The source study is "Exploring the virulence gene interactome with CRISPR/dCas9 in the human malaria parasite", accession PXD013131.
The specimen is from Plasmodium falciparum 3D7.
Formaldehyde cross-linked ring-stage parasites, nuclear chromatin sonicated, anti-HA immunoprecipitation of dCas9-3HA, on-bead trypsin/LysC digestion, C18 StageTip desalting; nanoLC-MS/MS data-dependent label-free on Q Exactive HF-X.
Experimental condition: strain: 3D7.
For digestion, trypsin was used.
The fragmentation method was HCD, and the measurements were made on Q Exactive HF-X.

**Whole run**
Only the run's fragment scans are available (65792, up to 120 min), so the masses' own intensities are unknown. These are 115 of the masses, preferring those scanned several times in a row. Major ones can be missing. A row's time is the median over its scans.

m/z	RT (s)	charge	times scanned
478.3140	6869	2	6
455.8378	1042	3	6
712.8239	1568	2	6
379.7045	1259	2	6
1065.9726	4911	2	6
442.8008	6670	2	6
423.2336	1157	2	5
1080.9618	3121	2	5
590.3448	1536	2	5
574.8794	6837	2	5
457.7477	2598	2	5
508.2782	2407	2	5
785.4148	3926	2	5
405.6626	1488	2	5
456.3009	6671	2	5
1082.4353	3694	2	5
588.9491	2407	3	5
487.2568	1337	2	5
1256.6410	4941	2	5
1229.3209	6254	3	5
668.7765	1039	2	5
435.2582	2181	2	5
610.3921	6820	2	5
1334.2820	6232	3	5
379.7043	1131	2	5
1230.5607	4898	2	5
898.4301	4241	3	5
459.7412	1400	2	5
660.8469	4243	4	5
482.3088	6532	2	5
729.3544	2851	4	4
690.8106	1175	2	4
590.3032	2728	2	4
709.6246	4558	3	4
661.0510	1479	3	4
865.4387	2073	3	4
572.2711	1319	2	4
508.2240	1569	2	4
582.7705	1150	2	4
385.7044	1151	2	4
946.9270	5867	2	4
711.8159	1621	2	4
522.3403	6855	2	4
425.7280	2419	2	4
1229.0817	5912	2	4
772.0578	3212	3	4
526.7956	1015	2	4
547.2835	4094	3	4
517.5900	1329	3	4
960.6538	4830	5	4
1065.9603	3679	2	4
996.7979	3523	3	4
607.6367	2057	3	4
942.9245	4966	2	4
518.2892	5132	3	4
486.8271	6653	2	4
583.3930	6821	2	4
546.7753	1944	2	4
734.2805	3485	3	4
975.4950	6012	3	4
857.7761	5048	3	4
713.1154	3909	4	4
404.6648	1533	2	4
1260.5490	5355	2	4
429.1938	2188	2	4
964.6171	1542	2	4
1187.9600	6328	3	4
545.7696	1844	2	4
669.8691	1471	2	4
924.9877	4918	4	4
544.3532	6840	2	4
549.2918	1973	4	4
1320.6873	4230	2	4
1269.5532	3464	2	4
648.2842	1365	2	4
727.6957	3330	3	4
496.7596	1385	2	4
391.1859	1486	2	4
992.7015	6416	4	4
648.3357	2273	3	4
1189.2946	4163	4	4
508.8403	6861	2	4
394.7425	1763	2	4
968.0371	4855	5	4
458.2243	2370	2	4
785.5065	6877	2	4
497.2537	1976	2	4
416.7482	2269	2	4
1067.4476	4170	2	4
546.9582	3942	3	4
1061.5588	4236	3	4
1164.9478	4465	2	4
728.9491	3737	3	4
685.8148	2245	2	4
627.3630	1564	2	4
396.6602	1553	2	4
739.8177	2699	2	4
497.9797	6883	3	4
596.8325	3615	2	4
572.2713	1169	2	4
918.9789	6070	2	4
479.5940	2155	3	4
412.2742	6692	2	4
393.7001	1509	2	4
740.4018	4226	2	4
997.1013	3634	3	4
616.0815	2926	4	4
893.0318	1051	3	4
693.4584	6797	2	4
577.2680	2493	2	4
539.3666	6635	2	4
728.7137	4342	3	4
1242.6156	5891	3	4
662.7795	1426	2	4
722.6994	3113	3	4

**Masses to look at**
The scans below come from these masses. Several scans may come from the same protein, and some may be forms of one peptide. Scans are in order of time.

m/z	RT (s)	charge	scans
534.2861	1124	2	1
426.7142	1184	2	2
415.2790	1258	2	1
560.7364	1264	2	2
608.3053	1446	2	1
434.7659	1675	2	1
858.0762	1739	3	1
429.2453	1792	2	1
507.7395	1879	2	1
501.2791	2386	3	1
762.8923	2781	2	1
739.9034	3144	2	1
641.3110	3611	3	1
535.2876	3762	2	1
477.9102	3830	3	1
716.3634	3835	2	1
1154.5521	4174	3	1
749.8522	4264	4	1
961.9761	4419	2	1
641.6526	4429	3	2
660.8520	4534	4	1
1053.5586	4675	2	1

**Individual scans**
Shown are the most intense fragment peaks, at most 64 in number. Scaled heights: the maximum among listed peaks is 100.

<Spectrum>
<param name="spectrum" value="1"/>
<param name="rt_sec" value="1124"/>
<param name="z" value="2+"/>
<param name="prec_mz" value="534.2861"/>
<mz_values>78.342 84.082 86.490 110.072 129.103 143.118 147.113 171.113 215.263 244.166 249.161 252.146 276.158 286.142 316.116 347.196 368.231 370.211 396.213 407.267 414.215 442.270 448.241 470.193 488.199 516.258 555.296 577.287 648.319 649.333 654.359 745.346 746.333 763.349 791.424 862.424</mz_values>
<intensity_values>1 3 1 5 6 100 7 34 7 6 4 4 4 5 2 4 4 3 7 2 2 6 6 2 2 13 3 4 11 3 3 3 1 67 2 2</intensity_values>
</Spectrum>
Putative peptide: YIHVSSHPK (confidence 0.90)
Source protein: Voltage-dependent anion-selective channel protein, putative (PF3D7_1432100, Q8ILE3)
Peak identities: 147.113: y_1; 396.213: y_7²⁺; 244.166: y_2; 129.103: y_1-H2O; 110.072: immonium H; 249.161: a_2; 555.296: y_5; 654.359: y_6; 84.082: immonium K-NH3; 414.215: b_3; 791.424: y_7

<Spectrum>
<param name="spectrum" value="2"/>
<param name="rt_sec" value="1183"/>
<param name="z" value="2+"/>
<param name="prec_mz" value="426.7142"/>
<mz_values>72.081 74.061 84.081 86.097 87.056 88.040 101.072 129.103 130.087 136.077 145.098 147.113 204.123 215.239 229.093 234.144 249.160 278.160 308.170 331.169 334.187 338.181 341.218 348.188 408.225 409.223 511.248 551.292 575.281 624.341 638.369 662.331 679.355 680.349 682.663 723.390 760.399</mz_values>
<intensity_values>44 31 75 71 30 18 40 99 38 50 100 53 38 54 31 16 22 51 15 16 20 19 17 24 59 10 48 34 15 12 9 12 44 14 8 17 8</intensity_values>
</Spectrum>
Putative peptide: NNIYNSK (confidence 0.85)
Source protein: Voltage-dependent anion-selective channel protein, putative (PF3D7_1432100, Q8ILE3)
Peak identities: 129.103: y_1-H2O; 84.081: immonium K-NH3; 86.097: immonium L/I; 147.113: y_1; 136.077: immonium Y; 511.248: y_4; 130.087: y_1-NH3; 229.093: b_2; 87.056: a_1; 348.188: y_3; 234.144: y_2; 624.341: y_5

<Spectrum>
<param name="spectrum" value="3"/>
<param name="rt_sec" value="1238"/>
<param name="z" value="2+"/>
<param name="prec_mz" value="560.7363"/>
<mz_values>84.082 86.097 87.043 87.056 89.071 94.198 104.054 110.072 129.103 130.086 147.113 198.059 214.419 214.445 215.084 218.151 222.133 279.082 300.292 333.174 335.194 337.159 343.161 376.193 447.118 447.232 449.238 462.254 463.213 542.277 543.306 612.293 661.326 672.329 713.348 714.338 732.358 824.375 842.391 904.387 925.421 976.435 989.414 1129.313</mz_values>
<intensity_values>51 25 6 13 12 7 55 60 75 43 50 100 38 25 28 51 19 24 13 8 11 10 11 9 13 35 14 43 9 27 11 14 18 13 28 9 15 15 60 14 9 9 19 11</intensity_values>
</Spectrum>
Putative peptide: MM(ox)ETYNSTK (confidence 0.75) or M(ox)METYNSTK (confidence 0.25)
Too few site-determining ions to place the modification firmly.
Source protein: Acyl-CoA synthetase (PF3D7_0731600, Q8I6Z1)
Peak identities (first sequence): 129.103: y_1-H2O; 842.391: y_7; 104.054: immonium M; 84.082: immonium K-NH3; 147.113: y_1; 130.086: y_1-NH3; 215.084: b_2-CH4SO; 713.348: y_6; 279.082: b_2; 989.414: y_8; 824.375: y_7-H2O; 612.293: y_5; 449.238: y_4; 87.056: immonium N; 335.194: y_3

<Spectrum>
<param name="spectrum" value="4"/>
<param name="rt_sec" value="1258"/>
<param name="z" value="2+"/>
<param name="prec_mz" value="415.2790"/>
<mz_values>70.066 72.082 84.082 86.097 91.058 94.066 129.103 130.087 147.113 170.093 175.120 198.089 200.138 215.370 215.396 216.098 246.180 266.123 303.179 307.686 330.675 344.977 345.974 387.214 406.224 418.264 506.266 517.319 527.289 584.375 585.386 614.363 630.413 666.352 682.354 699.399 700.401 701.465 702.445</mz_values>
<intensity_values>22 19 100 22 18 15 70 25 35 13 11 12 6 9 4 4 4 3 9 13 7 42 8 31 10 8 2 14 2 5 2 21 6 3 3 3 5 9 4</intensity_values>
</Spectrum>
Putative peptide: KAIVTAVK (confidence 0.99)
Source protein: RNA-binding protein, putative (PF3D7_1110400, Q8IIQ7)
Peak identities: 84.082: immonium K-NH3; 129.103: y_1-H2O; 147.113: y_1; 130.087: y_1-NH3; 86.097: immonium L/I; 72.082: immonium V; 418.264: y_4; 630.413: y_6; 200.138: b_2; 584.375: b_6; 246.180: y_2

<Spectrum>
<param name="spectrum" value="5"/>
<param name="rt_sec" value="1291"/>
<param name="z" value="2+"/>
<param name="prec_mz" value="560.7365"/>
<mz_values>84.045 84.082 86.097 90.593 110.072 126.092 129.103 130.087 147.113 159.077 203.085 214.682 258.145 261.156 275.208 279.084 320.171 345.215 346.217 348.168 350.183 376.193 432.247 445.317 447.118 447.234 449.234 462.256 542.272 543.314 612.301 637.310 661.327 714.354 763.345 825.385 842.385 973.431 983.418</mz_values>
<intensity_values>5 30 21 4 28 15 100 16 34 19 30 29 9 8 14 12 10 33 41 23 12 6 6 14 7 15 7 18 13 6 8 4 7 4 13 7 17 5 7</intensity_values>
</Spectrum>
Putative peptide: M(ox)METYNSTK (confidence 0.95) or MM(ox)ETYNSTK (confidence 0.05)
Too few site-determining ions to place the modification firmly.
Source protein: Acyl-CoA synthetase (PF3D7_0731600, Q8I6Z1)
Peak identities (first sequence): 129.103: y_1-H2O; 147.113: y_1; 84.082: immonium K-NH3; 348.168: y_6-H2O²⁺; 842.385: y_7; 130.087: y_1-NH3; 279.084: b_2; 612.301: y_5; 449.234: y_4; 84.045: immonium E-H2O; 973.431: y_8

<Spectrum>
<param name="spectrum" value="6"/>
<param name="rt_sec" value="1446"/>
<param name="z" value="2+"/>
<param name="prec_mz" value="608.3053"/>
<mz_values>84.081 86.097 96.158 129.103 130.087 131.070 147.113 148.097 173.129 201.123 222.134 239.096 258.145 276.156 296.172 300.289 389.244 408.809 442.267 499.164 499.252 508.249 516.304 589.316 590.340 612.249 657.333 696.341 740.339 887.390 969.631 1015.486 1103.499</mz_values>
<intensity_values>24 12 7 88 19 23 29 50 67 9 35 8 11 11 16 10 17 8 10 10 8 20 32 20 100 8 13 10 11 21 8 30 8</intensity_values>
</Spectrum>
Putative peptide: SLKDDHMLEK (confidence 0.99)
Source protein: Acyl-CoA synthetase (PF3D7_0731600, Q8I6Z1)
Peak identities: 129.103: y_1-H2O; 173.129: a_2; 1015.486: y_8; 147.113: y_1; 84.081: immonium K-NH3; 887.390: y_7; 508.249: y_8²⁺; 130.087: y_1-NH3; 389.244: y_3; 657.333: y_5; 86.097: immonium L/I; 276.156: y_2; 258.145: y_2-H2O; 696.341: b_6; 499.164: int(DDHM); 201.123: b_2; 499.252: y_8-H2O²⁺

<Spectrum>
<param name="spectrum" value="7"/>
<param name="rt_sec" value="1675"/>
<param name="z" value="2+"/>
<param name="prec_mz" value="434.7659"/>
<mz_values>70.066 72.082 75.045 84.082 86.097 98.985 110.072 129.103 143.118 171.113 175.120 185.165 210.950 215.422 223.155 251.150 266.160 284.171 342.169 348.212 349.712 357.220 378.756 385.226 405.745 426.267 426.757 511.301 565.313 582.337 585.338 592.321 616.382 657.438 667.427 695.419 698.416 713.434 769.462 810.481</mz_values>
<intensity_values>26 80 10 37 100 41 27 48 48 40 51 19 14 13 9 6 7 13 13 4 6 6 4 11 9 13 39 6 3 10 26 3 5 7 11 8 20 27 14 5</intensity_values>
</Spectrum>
Putative peptide: VALSLTHK (confidence 0.99)
Source protein: Voltage-dependent anion-selective channel protein, putative (PF3D7_1432100, Q8ILE3)
Peak identities: 86.097: immonium L/I; 72.082: immonium V; 129.103: y_1-H2O; 143.118: a_2; 171.113: b_2; 84.082: immonium K-NH3; 110.072: immonium H; 585.338: y_5; 698.416: y_6; 769.462: y_7; 284.171: y_2; 385.226: y_3; 266.160: y_2-H2O; 349.712: y_6²⁺

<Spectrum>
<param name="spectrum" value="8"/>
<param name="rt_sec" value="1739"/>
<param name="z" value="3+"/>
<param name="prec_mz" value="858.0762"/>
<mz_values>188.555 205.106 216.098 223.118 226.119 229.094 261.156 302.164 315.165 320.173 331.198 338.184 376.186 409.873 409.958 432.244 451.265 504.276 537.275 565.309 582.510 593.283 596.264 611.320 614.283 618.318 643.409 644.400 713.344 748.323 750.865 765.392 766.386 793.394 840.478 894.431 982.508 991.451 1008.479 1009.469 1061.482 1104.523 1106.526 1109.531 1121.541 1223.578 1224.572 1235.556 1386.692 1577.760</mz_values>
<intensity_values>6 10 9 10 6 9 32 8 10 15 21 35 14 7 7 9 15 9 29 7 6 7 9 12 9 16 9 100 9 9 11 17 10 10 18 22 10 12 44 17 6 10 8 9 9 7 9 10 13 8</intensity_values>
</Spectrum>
Putative peptide: LSHLNNNTTNNNNINEFNKDNK (confidence 0.99)
Source protein: RNA-binding protein, putative (PF3D7_1110400, Q8IIQ7)
Peak identities: 1008.479: y_8; 338.184: b_3; 261.156: y_2; 894.431: b_8; 765.392: y_6; 618.318: y_5; 451.265: b_4; 320.173: b_3-H2O; 376.186: y_3; 991.451: y_8-NH3; 793.394: b_7; 1104.523: y_9-NH3; 1121.541: y_9; 229.094: int(NN); 1109.531: b_10; 504.276: y_4; 1224.572: b_11 isotope; 216.098: int(NT); 1577.760: y_13; 565.309: b_5; 1223.578: b_11; 1061.482: y_18²⁺

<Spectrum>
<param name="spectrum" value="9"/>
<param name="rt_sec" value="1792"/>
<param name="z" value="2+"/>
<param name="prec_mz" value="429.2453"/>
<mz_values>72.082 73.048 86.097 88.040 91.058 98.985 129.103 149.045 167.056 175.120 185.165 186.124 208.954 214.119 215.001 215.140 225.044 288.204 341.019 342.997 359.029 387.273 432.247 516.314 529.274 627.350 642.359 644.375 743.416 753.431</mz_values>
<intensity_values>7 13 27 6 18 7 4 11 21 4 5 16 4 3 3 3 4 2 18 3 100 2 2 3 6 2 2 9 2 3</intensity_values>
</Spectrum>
Putative peptide: NVQEVLR (confidence 0.99)
Source protein: Thioredoxin peroxidase 2 (tpx2, Q9BKL4)
Peak identities: 86.097: immonium L/I; 186.124: a_2; 644.375: y_5; 72.082: immonium V; 175.120: y_1; 516.314: y_4; 214.119: b_2; 387.273: y_3; 627.350: y_5-NH3; 288.204: y_2

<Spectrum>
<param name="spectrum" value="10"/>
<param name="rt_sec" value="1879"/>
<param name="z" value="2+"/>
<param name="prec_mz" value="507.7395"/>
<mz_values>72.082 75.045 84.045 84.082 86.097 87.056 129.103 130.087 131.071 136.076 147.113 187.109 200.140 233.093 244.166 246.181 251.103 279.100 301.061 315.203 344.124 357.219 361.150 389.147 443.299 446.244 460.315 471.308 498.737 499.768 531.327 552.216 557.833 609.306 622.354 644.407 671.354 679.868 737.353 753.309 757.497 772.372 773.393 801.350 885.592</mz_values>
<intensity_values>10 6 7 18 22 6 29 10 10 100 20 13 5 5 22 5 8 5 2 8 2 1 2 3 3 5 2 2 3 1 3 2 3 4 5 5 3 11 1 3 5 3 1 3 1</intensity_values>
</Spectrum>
Putative peptide: QNYYMAPK (confidence 0.99)
Source protein: RNA-binding protein, putative (PF3D7_1110400, Q8IIQ7)
Peak identities: 136.076: immonium Y; 129.103: y_1-H2O; 244.166: y_2; 147.113: y_1; 84.082: immonium K-NH3; 130.087: y_1-NH3; 315.203: y_3; 84.045: immonium Q-NH3; 87.056: immonium N; 446.244: y_4; 609.306: y_5; 498.737: p-H2O²⁺; 772.372: y_6; 389.147: b_3-NH3; 753.309: b_6-H2O

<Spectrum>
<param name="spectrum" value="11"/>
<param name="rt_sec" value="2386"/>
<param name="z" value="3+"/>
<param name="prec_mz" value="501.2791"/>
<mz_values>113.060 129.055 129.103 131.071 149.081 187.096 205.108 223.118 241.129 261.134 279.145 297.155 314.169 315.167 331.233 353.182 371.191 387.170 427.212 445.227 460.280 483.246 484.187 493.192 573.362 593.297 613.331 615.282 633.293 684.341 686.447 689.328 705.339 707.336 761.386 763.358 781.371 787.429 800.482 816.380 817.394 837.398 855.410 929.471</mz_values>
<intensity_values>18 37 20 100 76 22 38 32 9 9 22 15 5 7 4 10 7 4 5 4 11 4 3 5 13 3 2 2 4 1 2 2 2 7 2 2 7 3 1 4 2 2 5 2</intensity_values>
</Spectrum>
Putative peptide: TKGEAGTGNIIEAIK (confidence 0.90)
Source protein: Pyridoxal 5'-phosphate synthase subunit Pdx1 (pdx1, C6KT50)
Peak identities: 129.103: y_1-H2O; 573.362: y_5; 460.280: y_4; 816.380: b_9; 331.233: y_3; 686.447: y_6; 929.471: b_10; 684.341: b_8-H2O; 800.482: y_7

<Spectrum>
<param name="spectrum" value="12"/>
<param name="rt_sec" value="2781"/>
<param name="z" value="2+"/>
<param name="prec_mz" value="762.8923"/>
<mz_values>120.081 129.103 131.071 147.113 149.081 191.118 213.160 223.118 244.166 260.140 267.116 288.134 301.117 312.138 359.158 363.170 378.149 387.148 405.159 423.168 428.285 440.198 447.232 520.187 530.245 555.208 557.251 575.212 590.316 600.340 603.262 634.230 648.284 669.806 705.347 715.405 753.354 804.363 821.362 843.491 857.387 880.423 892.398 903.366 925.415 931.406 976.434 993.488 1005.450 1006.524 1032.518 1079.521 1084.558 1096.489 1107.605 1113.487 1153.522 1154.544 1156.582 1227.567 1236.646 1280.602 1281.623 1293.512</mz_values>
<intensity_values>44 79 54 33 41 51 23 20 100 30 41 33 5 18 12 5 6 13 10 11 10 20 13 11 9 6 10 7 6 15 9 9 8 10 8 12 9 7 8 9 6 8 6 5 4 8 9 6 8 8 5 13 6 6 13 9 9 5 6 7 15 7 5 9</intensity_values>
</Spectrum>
Putative peptide: TWETYKATDALPK with an M+1 precursor (confidence 0.99)
Source protein: Acyl-CoA synthetase (PF3D7_0731600, Q8I6Z1)
Peak identities: 244.166: y_2; 129.103: y_1-H2O; 288.134: b_2; 147.113: y_1; 260.140: a_2; 1236.646: y_11; 1107.605: y_10; 715.405: y_7; 359.158: int(ATDA); 428.285: y_4; 843.491: y_8; 880.423: b_7; 1280.602: b_11; 1096.489: b_9

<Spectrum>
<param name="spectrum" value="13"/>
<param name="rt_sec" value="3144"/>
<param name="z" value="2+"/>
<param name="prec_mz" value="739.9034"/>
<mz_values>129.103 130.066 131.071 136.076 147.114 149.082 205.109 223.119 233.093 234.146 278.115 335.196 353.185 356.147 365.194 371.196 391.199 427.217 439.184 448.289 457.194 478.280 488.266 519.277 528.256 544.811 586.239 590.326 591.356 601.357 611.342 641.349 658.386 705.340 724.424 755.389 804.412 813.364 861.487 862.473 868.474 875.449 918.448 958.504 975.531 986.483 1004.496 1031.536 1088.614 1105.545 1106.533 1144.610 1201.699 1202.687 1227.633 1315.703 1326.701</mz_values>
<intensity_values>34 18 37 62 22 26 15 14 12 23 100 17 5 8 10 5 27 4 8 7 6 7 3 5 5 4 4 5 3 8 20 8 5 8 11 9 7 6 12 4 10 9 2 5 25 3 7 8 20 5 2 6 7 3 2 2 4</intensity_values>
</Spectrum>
Putative peptide: YNIINHIYLTSK (confidence 0.99)
Source protein: Acyl-CoA synthetase (PF3D7_0731600, Q8I6Z1)
Peak identities: 278.115: b_2; 136.076: immonium Y; 129.103: y_1-H2O; 391.199: b_3; 975.531: y_8; 234.146: y_2; 147.114: y_1; 611.342: y_5; 1088.614: y_9; 335.196: y_3; 861.487: y_7; 724.424: y_6; 365.194: int(INH); 868.474: b_7; 755.389: b_6; 1031.536: b_8; 601.357: y_10²⁺; 1201.699: y_10; 478.280: int(IINH); 1144.610: b_9; 528.256: int(NHIY); 958.504: y_8-NH3; 544.811: y_9²⁺; 488.266: y_8²⁺

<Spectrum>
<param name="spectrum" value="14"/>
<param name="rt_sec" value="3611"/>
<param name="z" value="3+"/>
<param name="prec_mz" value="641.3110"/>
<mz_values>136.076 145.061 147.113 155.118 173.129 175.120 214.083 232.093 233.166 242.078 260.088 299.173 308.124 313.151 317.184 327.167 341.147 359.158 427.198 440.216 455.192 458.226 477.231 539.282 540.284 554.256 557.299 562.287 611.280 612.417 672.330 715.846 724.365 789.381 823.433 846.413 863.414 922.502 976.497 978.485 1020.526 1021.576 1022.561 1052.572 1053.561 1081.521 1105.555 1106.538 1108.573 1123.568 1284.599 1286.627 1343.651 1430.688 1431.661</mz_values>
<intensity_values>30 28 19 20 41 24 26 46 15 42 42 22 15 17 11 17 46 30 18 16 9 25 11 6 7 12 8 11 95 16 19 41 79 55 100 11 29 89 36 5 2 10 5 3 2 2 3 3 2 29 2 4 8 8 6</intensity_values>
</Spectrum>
Putative peptide: SGSIFSGYFLEKENTDK (confidence 0.99)
Source protein: Acyl-CoA synthetase (PF3D7_0731600, Q8I6Z1)
Peak identities: 789.381: y_13²⁺; 232.093: b_3; 715.846: y_12²⁺; 976.497: y_8; 136.076: immonium Y; 863.414: y_7; 1123.568: y_9; 145.061: b_2; 214.083: b_3-H2O; 147.113: y_1; 672.330: y_11²⁺; 327.167: b_4-H2O; 308.124: int(SGY); 562.287: y_9²⁺; 477.231: y_4; 455.192: int(FSGY); 1343.651: y_11; 1430.688: y_12; 1286.627: y_10; 1106.538: y_9-NH3; 1105.555: y_9-H2O

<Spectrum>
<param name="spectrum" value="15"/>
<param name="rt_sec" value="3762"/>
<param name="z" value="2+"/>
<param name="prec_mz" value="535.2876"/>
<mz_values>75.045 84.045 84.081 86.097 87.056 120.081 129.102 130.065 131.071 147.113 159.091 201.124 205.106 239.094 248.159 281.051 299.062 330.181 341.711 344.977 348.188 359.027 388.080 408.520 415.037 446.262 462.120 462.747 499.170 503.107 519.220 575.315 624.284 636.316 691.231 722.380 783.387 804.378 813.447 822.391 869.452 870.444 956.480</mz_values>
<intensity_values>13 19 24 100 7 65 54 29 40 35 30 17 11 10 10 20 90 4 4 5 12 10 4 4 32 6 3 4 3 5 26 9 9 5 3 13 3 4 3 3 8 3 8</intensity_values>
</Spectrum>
Putative peptide: LSFFNISNK (confidence 0.99)
Source protein: Cullin-1, putative (PF3D7_0811000, Q8IAU5)
Peak identities: 86.097: immonium L/I; 120.081: immonium F; 129.102: y_1-H2O; 147.113: y_1; 84.081: immonium K-NH3; 201.124: b_2; 722.380: b_6; 348.188: b_3; 575.315: y_5; 956.480: y_8; 869.452: y_7; 87.056: immonium N; 330.181: b_3-H2O

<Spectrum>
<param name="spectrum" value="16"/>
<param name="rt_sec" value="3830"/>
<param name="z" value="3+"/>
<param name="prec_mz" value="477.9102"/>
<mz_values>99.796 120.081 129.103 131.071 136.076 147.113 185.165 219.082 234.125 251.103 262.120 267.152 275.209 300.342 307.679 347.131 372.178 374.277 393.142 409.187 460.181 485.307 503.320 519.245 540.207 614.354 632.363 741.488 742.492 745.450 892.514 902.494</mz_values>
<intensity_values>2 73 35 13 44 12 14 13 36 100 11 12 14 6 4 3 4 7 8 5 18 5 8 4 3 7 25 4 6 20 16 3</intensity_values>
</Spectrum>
Putative peptide: DYNFFIEEVKK (confidence 0.99)
Source protein: Acyl-CoA synthetase (PF3D7_0731600, Q8I6Z1)
Peak identities: 251.103: a_2; 120.081: immonium F; 136.076: immonium Y; 234.125: int(NF-CO); 129.103: y_1-H2O; 632.363: y_5; 745.450: y_6; 892.514: y_7; 275.209: y_2; 147.113: y_1; 262.120: int(NF); 503.320: y_4; 393.142: b_3; 614.354: y_5-H2O; 374.277: y_3; 485.307: y_4-H2O; 409.187: int(NFF); 307.679: y_5-H2O²⁺; 372.178: int(IEE); 519.245: int(FIEE); 540.207: b_4

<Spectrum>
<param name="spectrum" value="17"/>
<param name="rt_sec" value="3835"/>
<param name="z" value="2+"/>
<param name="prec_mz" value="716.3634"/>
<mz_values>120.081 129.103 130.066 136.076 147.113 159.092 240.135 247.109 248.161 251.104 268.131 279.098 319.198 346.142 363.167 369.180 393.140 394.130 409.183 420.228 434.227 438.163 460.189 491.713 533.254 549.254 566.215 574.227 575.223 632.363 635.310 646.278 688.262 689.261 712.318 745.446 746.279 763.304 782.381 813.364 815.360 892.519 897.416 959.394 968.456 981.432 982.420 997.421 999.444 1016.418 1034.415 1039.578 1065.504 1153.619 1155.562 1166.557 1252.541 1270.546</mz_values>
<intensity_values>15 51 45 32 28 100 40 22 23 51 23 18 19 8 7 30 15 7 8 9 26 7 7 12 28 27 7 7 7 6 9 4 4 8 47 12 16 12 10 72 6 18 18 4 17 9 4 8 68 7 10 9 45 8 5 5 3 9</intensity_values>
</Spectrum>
Same neutral mass as scan 16, at another charge and at about the same time. Recurring here: scan 16's b_3, y_1, y_5, y_6 and y_7.
Putative peptide: DYNFFIEEVKK (confidence 0.99)
Source protein: Acyl-CoA synthetase (PF3D7_0731600, Q8I6Z1)
Peak identities: 129.103: y_1-H2O; 251.104: a_2; 136.076: immonium Y; 147.113: y_1; 892.519: y_7; 279.098: b_2; 393.140: b_3; 120.081: immonium F; 745.446: y_6; 1039.578: y_8; 1153.619: y_9; 632.363: y_5

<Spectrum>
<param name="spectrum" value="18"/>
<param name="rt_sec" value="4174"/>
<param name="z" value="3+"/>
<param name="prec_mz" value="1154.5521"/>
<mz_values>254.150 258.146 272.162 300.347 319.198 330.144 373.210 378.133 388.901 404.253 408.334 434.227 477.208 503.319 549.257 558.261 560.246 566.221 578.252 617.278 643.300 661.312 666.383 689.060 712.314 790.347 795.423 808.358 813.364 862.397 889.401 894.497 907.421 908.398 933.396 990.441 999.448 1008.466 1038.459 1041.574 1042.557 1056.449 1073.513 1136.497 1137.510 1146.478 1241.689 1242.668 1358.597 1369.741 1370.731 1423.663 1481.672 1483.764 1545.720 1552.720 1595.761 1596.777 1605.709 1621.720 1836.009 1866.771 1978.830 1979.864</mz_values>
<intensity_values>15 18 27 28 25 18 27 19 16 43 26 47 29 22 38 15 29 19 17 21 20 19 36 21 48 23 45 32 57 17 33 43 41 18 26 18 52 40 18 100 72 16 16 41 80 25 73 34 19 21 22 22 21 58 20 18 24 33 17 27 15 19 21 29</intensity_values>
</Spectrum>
Putative peptide: TGITEDNYNDRLNDEDINQSIFVEYVKEK (confidence 0.99)
Source protein: Acyl-CoA synthetase (PF3D7_0731600, Q8I6Z1)
Peak identities: 1041.574: y_8; 1241.689: y_10; 1483.764: y_12; 795.423: y_6; 404.253: y_3; 894.497: y_7; 666.383: y_5; 272.162: b_3; 1621.720: b_14; 373.210: b_4; 933.396: b_16²⁺; 1595.761: y_26²⁺; 503.319: y_4; 617.278: b_6; 1369.741: y_11; 330.144: int(NQS); 1038.459: b_18-NH3²⁺; 258.146: y_2-H2O; 254.150: b_3-H2O

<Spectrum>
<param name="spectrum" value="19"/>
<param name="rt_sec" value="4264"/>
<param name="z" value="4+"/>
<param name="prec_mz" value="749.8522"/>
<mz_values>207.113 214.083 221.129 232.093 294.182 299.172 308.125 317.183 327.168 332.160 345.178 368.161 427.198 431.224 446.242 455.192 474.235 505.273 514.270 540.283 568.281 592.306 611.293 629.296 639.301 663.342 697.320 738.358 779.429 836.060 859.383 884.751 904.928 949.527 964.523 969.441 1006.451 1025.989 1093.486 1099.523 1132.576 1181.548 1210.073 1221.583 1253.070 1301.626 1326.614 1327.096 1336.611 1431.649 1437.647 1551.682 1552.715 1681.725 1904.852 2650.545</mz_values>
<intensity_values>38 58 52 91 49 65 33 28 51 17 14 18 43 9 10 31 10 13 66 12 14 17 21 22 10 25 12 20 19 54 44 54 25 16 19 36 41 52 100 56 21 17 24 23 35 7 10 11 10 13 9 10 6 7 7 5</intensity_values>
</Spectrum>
Against scan 14, the neutral mass is about 1074.47 Da heavier. The peaks in common include scan 14's b_3. Shifted by that mass, divided by the ion's charge: that scan's y_1 to 1221.583 (y_10 here), y_4 to 1551.682 (y_13 here), y_9²⁺ to 1099.523 (y_18²⁺ here), y_12²⁺ to 1253.070 (y_21²⁺ here), y_13²⁺ to 1326.614 (y_22²⁺ here).
Putative peptide: SGSIFSGYFLEKENTDKSFTEDGYFK (confidence 0.99)
Source protein: Acyl-CoA synthetase (PF3D7_0731600, Q8I6Z1)
Peak identities: 1093.486: y_9; 232.093: b_3; 514.270: y_4; 214.083: b_3-H2O; 1099.523: y_18²⁺; 884.751: y_22³⁺; 1025.989: y_17²⁺; 327.168: b_4-H2O; 294.182: y_2; 859.383: y_7; 1006.451: y_8; 969.441: y_16²⁺; 1253.070: y_21²⁺; 308.125: int(SGY); 455.192: int(FSGY); 317.183: a_4; 904.928: y_15²⁺; 1221.583: y_10; 629.296: y_5; 611.293: y_10²⁺; 368.161: int(GYF); 345.178: b_4; 1551.682: y_13; 474.235: b_5-H2O; 1336.611: y_11; 1326.614: y_22²⁺; 1437.647: y_12

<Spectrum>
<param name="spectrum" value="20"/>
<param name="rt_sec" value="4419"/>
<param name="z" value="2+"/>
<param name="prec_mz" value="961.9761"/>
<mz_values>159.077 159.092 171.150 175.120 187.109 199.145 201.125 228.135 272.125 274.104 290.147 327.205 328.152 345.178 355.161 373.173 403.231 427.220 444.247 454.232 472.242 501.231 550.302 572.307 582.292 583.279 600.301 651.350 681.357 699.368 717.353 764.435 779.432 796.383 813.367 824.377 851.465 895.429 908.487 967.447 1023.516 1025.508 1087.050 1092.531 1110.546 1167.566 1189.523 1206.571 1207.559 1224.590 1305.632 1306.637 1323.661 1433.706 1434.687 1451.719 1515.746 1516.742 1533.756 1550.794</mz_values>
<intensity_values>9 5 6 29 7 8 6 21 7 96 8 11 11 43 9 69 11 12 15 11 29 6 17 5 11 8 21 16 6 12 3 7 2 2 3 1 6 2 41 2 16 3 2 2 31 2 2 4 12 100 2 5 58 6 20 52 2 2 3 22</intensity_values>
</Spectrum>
Putative peptide: TGDVVQVNSDGSLTFLDR (confidence 0.99)
Source protein: Acyl-CoA synthetase (PF3D7_0731600, Q8I6Z1)
Peak identities: 1224.590: y_11; 274.104: b_3; 373.173: b_4; 1323.661: y_12; 1451.719: y_13; 345.178: a_4; 908.487: y_8; 1110.546: y_10; 175.120: y_1; 472.242: b_5; 1550.794: y_14; 228.135: int(VQ); 600.301: b_6; 1434.687: y_13-NH3; 550.302: y_4; 651.350: y_5; 1023.516: y_9; 444.247: a_5; 1207.559: y_11-NH3; 699.368: b_7; 403.231: y_3; 582.292: b_6-H2O; 327.205: int(VVQ); 454.232: b_5-H2O; 355.161: b_4-H2O; 159.077: b_2; 290.147: y_2; 583.279: b_6-NH3; 199.145: int(VV); 272.125: int(GDV); 764.435: y_6; 851.465: y_7; 1433.706: y_13-H2O; 201.125: int(SL); 171.150: int(VV-CO); 681.357: b_7-H2O; 1306.637: y_12-NH3; 572.307: a_6; 1206.571: y_11-H2O; 717.353: y_13-H2O²⁺; 1533.756: y_14-NH3; 796.383: b_8-NH3; 1092.531: y_10-H2O

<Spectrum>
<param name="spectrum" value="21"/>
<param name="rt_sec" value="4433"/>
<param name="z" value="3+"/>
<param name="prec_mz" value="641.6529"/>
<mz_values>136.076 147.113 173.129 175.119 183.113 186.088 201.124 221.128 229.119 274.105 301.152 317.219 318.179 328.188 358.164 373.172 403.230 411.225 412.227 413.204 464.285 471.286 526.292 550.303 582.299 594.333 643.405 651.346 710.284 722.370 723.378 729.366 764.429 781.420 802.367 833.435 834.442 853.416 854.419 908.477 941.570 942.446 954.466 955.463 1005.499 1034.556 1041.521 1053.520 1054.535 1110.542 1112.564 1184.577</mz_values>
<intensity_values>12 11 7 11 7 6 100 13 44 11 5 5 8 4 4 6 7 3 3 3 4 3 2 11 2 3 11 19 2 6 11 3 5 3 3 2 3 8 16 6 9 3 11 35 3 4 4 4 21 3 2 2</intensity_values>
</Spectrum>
Same neutral mass as scan 20, in a different charge state and at about the same time. Recurring here: that scan's b_4, y_1, y_3, y_4, y_5, y_6, y_8 and y_10.
Putative peptide: TGDVVQVNSDGSLTFLDR (confidence 0.99)
Source protein: Acyl-CoA synthetase (PF3D7_0731600, Q8I6Z1)
Peak identities: 651.346: y_5; 175.119: y_1; 550.303: y_4; 274.105: b_3; 403.230: y_3; 908.477: y_8; 373.172: b_4; 764.429: y_6; 834.442: y_7-NH3; 1110.542: y_10; 1005.499: y_9-H2O
Looks chimeric with: DIVTMEEFAVK/2 at m/z 641.32, with 147.113: y_1; 229.119: b_2; 317.219: y_3; 328.188: b_3; 464.285: y_4; 722.370: y_6; 853.416: y_7; 954.466: y_8

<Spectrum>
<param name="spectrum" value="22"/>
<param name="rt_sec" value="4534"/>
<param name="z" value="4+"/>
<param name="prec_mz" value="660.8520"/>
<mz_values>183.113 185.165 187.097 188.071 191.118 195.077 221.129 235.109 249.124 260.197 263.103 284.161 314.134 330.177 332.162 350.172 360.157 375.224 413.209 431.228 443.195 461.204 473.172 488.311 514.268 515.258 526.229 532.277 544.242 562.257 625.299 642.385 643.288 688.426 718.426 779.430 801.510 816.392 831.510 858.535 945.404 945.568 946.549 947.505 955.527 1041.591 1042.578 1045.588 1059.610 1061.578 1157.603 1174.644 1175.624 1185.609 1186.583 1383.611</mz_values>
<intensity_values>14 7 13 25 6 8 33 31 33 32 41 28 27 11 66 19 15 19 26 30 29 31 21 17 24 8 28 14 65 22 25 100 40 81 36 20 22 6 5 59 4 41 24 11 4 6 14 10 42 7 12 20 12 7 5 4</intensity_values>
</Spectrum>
Putative peptide: NNIYNSKNEIKFDNSGISLLDIK with an M+1 precursor (confidence 0.85)
Source protein: Voltage-dependent anion-selective channel protein, putative (PF3D7_1432100, Q8ILE3)
Peak identities: 688.426: y_6; 858.535: y_8; 1059.610: y_10; 945.568: y_9; 260.197: y_2; 801.510: y_7; 1174.644: y_11; 375.224: y_3; 488.311: y_4; 1042.578: y_10-NH3; 1157.603: y_11-NH3; 330.177: int(NSK); 1041.591: y_10-H2O

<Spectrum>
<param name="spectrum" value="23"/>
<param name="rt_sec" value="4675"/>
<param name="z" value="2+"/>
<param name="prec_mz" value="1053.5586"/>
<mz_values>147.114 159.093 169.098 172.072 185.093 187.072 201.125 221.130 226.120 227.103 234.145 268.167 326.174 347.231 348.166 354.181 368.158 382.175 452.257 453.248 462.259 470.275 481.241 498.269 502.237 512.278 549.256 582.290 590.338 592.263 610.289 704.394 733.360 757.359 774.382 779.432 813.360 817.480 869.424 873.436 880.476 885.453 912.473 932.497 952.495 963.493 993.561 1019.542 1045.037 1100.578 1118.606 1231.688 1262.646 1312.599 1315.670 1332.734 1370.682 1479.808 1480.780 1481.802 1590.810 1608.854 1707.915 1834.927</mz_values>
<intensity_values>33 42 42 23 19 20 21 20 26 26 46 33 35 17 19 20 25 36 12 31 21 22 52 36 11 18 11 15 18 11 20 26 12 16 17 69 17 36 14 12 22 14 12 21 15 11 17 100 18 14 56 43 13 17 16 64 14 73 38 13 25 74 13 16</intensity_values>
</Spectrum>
Putative peptide: GGIGNVEFTLVSDINKDISK (confidence 0.99)
Source protein: Thioredoxin peroxidase 2 (tpx2, Q9BKL4)
Peak identities: 1019.542: y_9; 1608.854: y_14; 1479.808: y_13; 1332.734: y_12; 1118.606: y_10; 481.241: b_6-NH3; 234.145: y_2; 1231.688: y_11; 382.175: b_5-NH3; 817.480: y_7; 498.269: b_6; 147.114: y_1; 704.394: y_6; 172.072: int(GN); 470.275: a_6; 201.125: int(IS); 932.497: y_8; 462.259: y_4; 610.289: b_7-NH3; 1045.037: p-NH3²⁺; 347.231: y_3; 774.382: b_8; 757.359: b_8-NH3; 1707.915: y_15

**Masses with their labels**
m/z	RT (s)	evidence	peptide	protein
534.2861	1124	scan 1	YIHVSSHPK	Voltage-dependent anion-selective channel protein, putative (Q8ILE3)
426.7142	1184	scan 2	NNIYNSK	Voltage-dependent anion-selective channel protein, putative (Q8ILE3)
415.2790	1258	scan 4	KAIVTAVK	RNA-binding protein, putative (Q8IIQ7)
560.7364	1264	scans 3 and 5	M(ox)METYNSTK (site uncertain)	Acyl-CoA synthetase (Q8I6Z1)
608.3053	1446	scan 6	SLKDDHMLEK	Acyl-CoA synthetase (Q8I6Z1)
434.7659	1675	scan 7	VALSLTHK	Voltage-dependent anion-selective channel protein, putative (Q8ILE3)
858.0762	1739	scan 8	LSHLNNNTTNNNNINEFNKDNK	RNA-binding protein, putative (Q8IIQ7)
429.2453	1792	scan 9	NVQEVLR	tpx2
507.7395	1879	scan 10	QNYYMAPK	RNA-binding protein, putative (Q8IIQ7)
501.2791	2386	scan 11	TKGEAGTGNIIEAIK	pdx1
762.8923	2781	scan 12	TWETYKATDALPK with an M+1 precursor	Acyl-CoA synthetase (Q8I6Z1)
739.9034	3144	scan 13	YNIINHIYLTSK	Acyl-CoA synthetase (Q8I6Z1)
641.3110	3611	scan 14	SGSIFSGYFLEKENTDK	Acyl-CoA synthetase (Q8I6Z1)
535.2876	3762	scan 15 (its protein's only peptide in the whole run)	LSFFNISNK	Cullin-1, putative (Q8IAU5) (rests on one peptide)
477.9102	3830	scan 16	DYNFFIEEVKK	Acyl-CoA synthetase (Q8I6Z1)
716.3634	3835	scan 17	DYNFFIEEVKK	Acyl-CoA synthetase (Q8I6Z1)
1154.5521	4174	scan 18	TGITEDNYNDRLNDEDINQSIFVEYVKEK	Acyl-CoA synthetase (Q8I6Z1)
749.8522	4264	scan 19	SGSIFSGYFLEKENTDKSFTEDGYFK	Acyl-CoA synthetase (Q8I6Z1)
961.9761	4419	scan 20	TGDVVQVNSDGSLTFLDR	Acyl-CoA synthetase (Q8I6Z1)
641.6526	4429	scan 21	TGDVVQVNSDGSLTFLDR	Acyl-CoA synthetase (Q8I6Z1)
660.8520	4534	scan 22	NNIYNSKNEIKFDNSGISLLDIK with an M+1 precursor	Voltage-dependent anion-selective channel protein, putative (Q8ILE3)
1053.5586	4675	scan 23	GGIGNVEFTLVSDINKDISK	tpx2

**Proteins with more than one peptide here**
- Scans 1, 2, 7 and 22: 4 peptides of Voltage-dependent anion-selective channel protein, putative (PF3D7_1432100, Q8ILE3). These scans cover residues 57-79, 131-139 and 248-255 of its 289 residues.
- Scans 3, 5, 6, 12, 13, 14, 16, 17, 18, 19, 20 and 21: 9 peptides of Acyl-CoA synthetase (PF3D7_0731600, Q8I6Z1). These scans cover residues 513-525, 532-575, 631-678, 682-693 and 715-725 of its 811 residues.
- Scans 4, 8 and 10: 3 peptides of RNA-binding protein, putative (PF3D7_1110400, Q8IIQ7). These scans cover residues 133-140, 520-541 and 1454-1461 of its 1483 residues.
- Scans 9 and 23: 2 peptides of Thioredoxin peroxidase 2 (tpx2, Q9BKL4). These scans cover residues 110-129 and 166-172 of its 216 residues.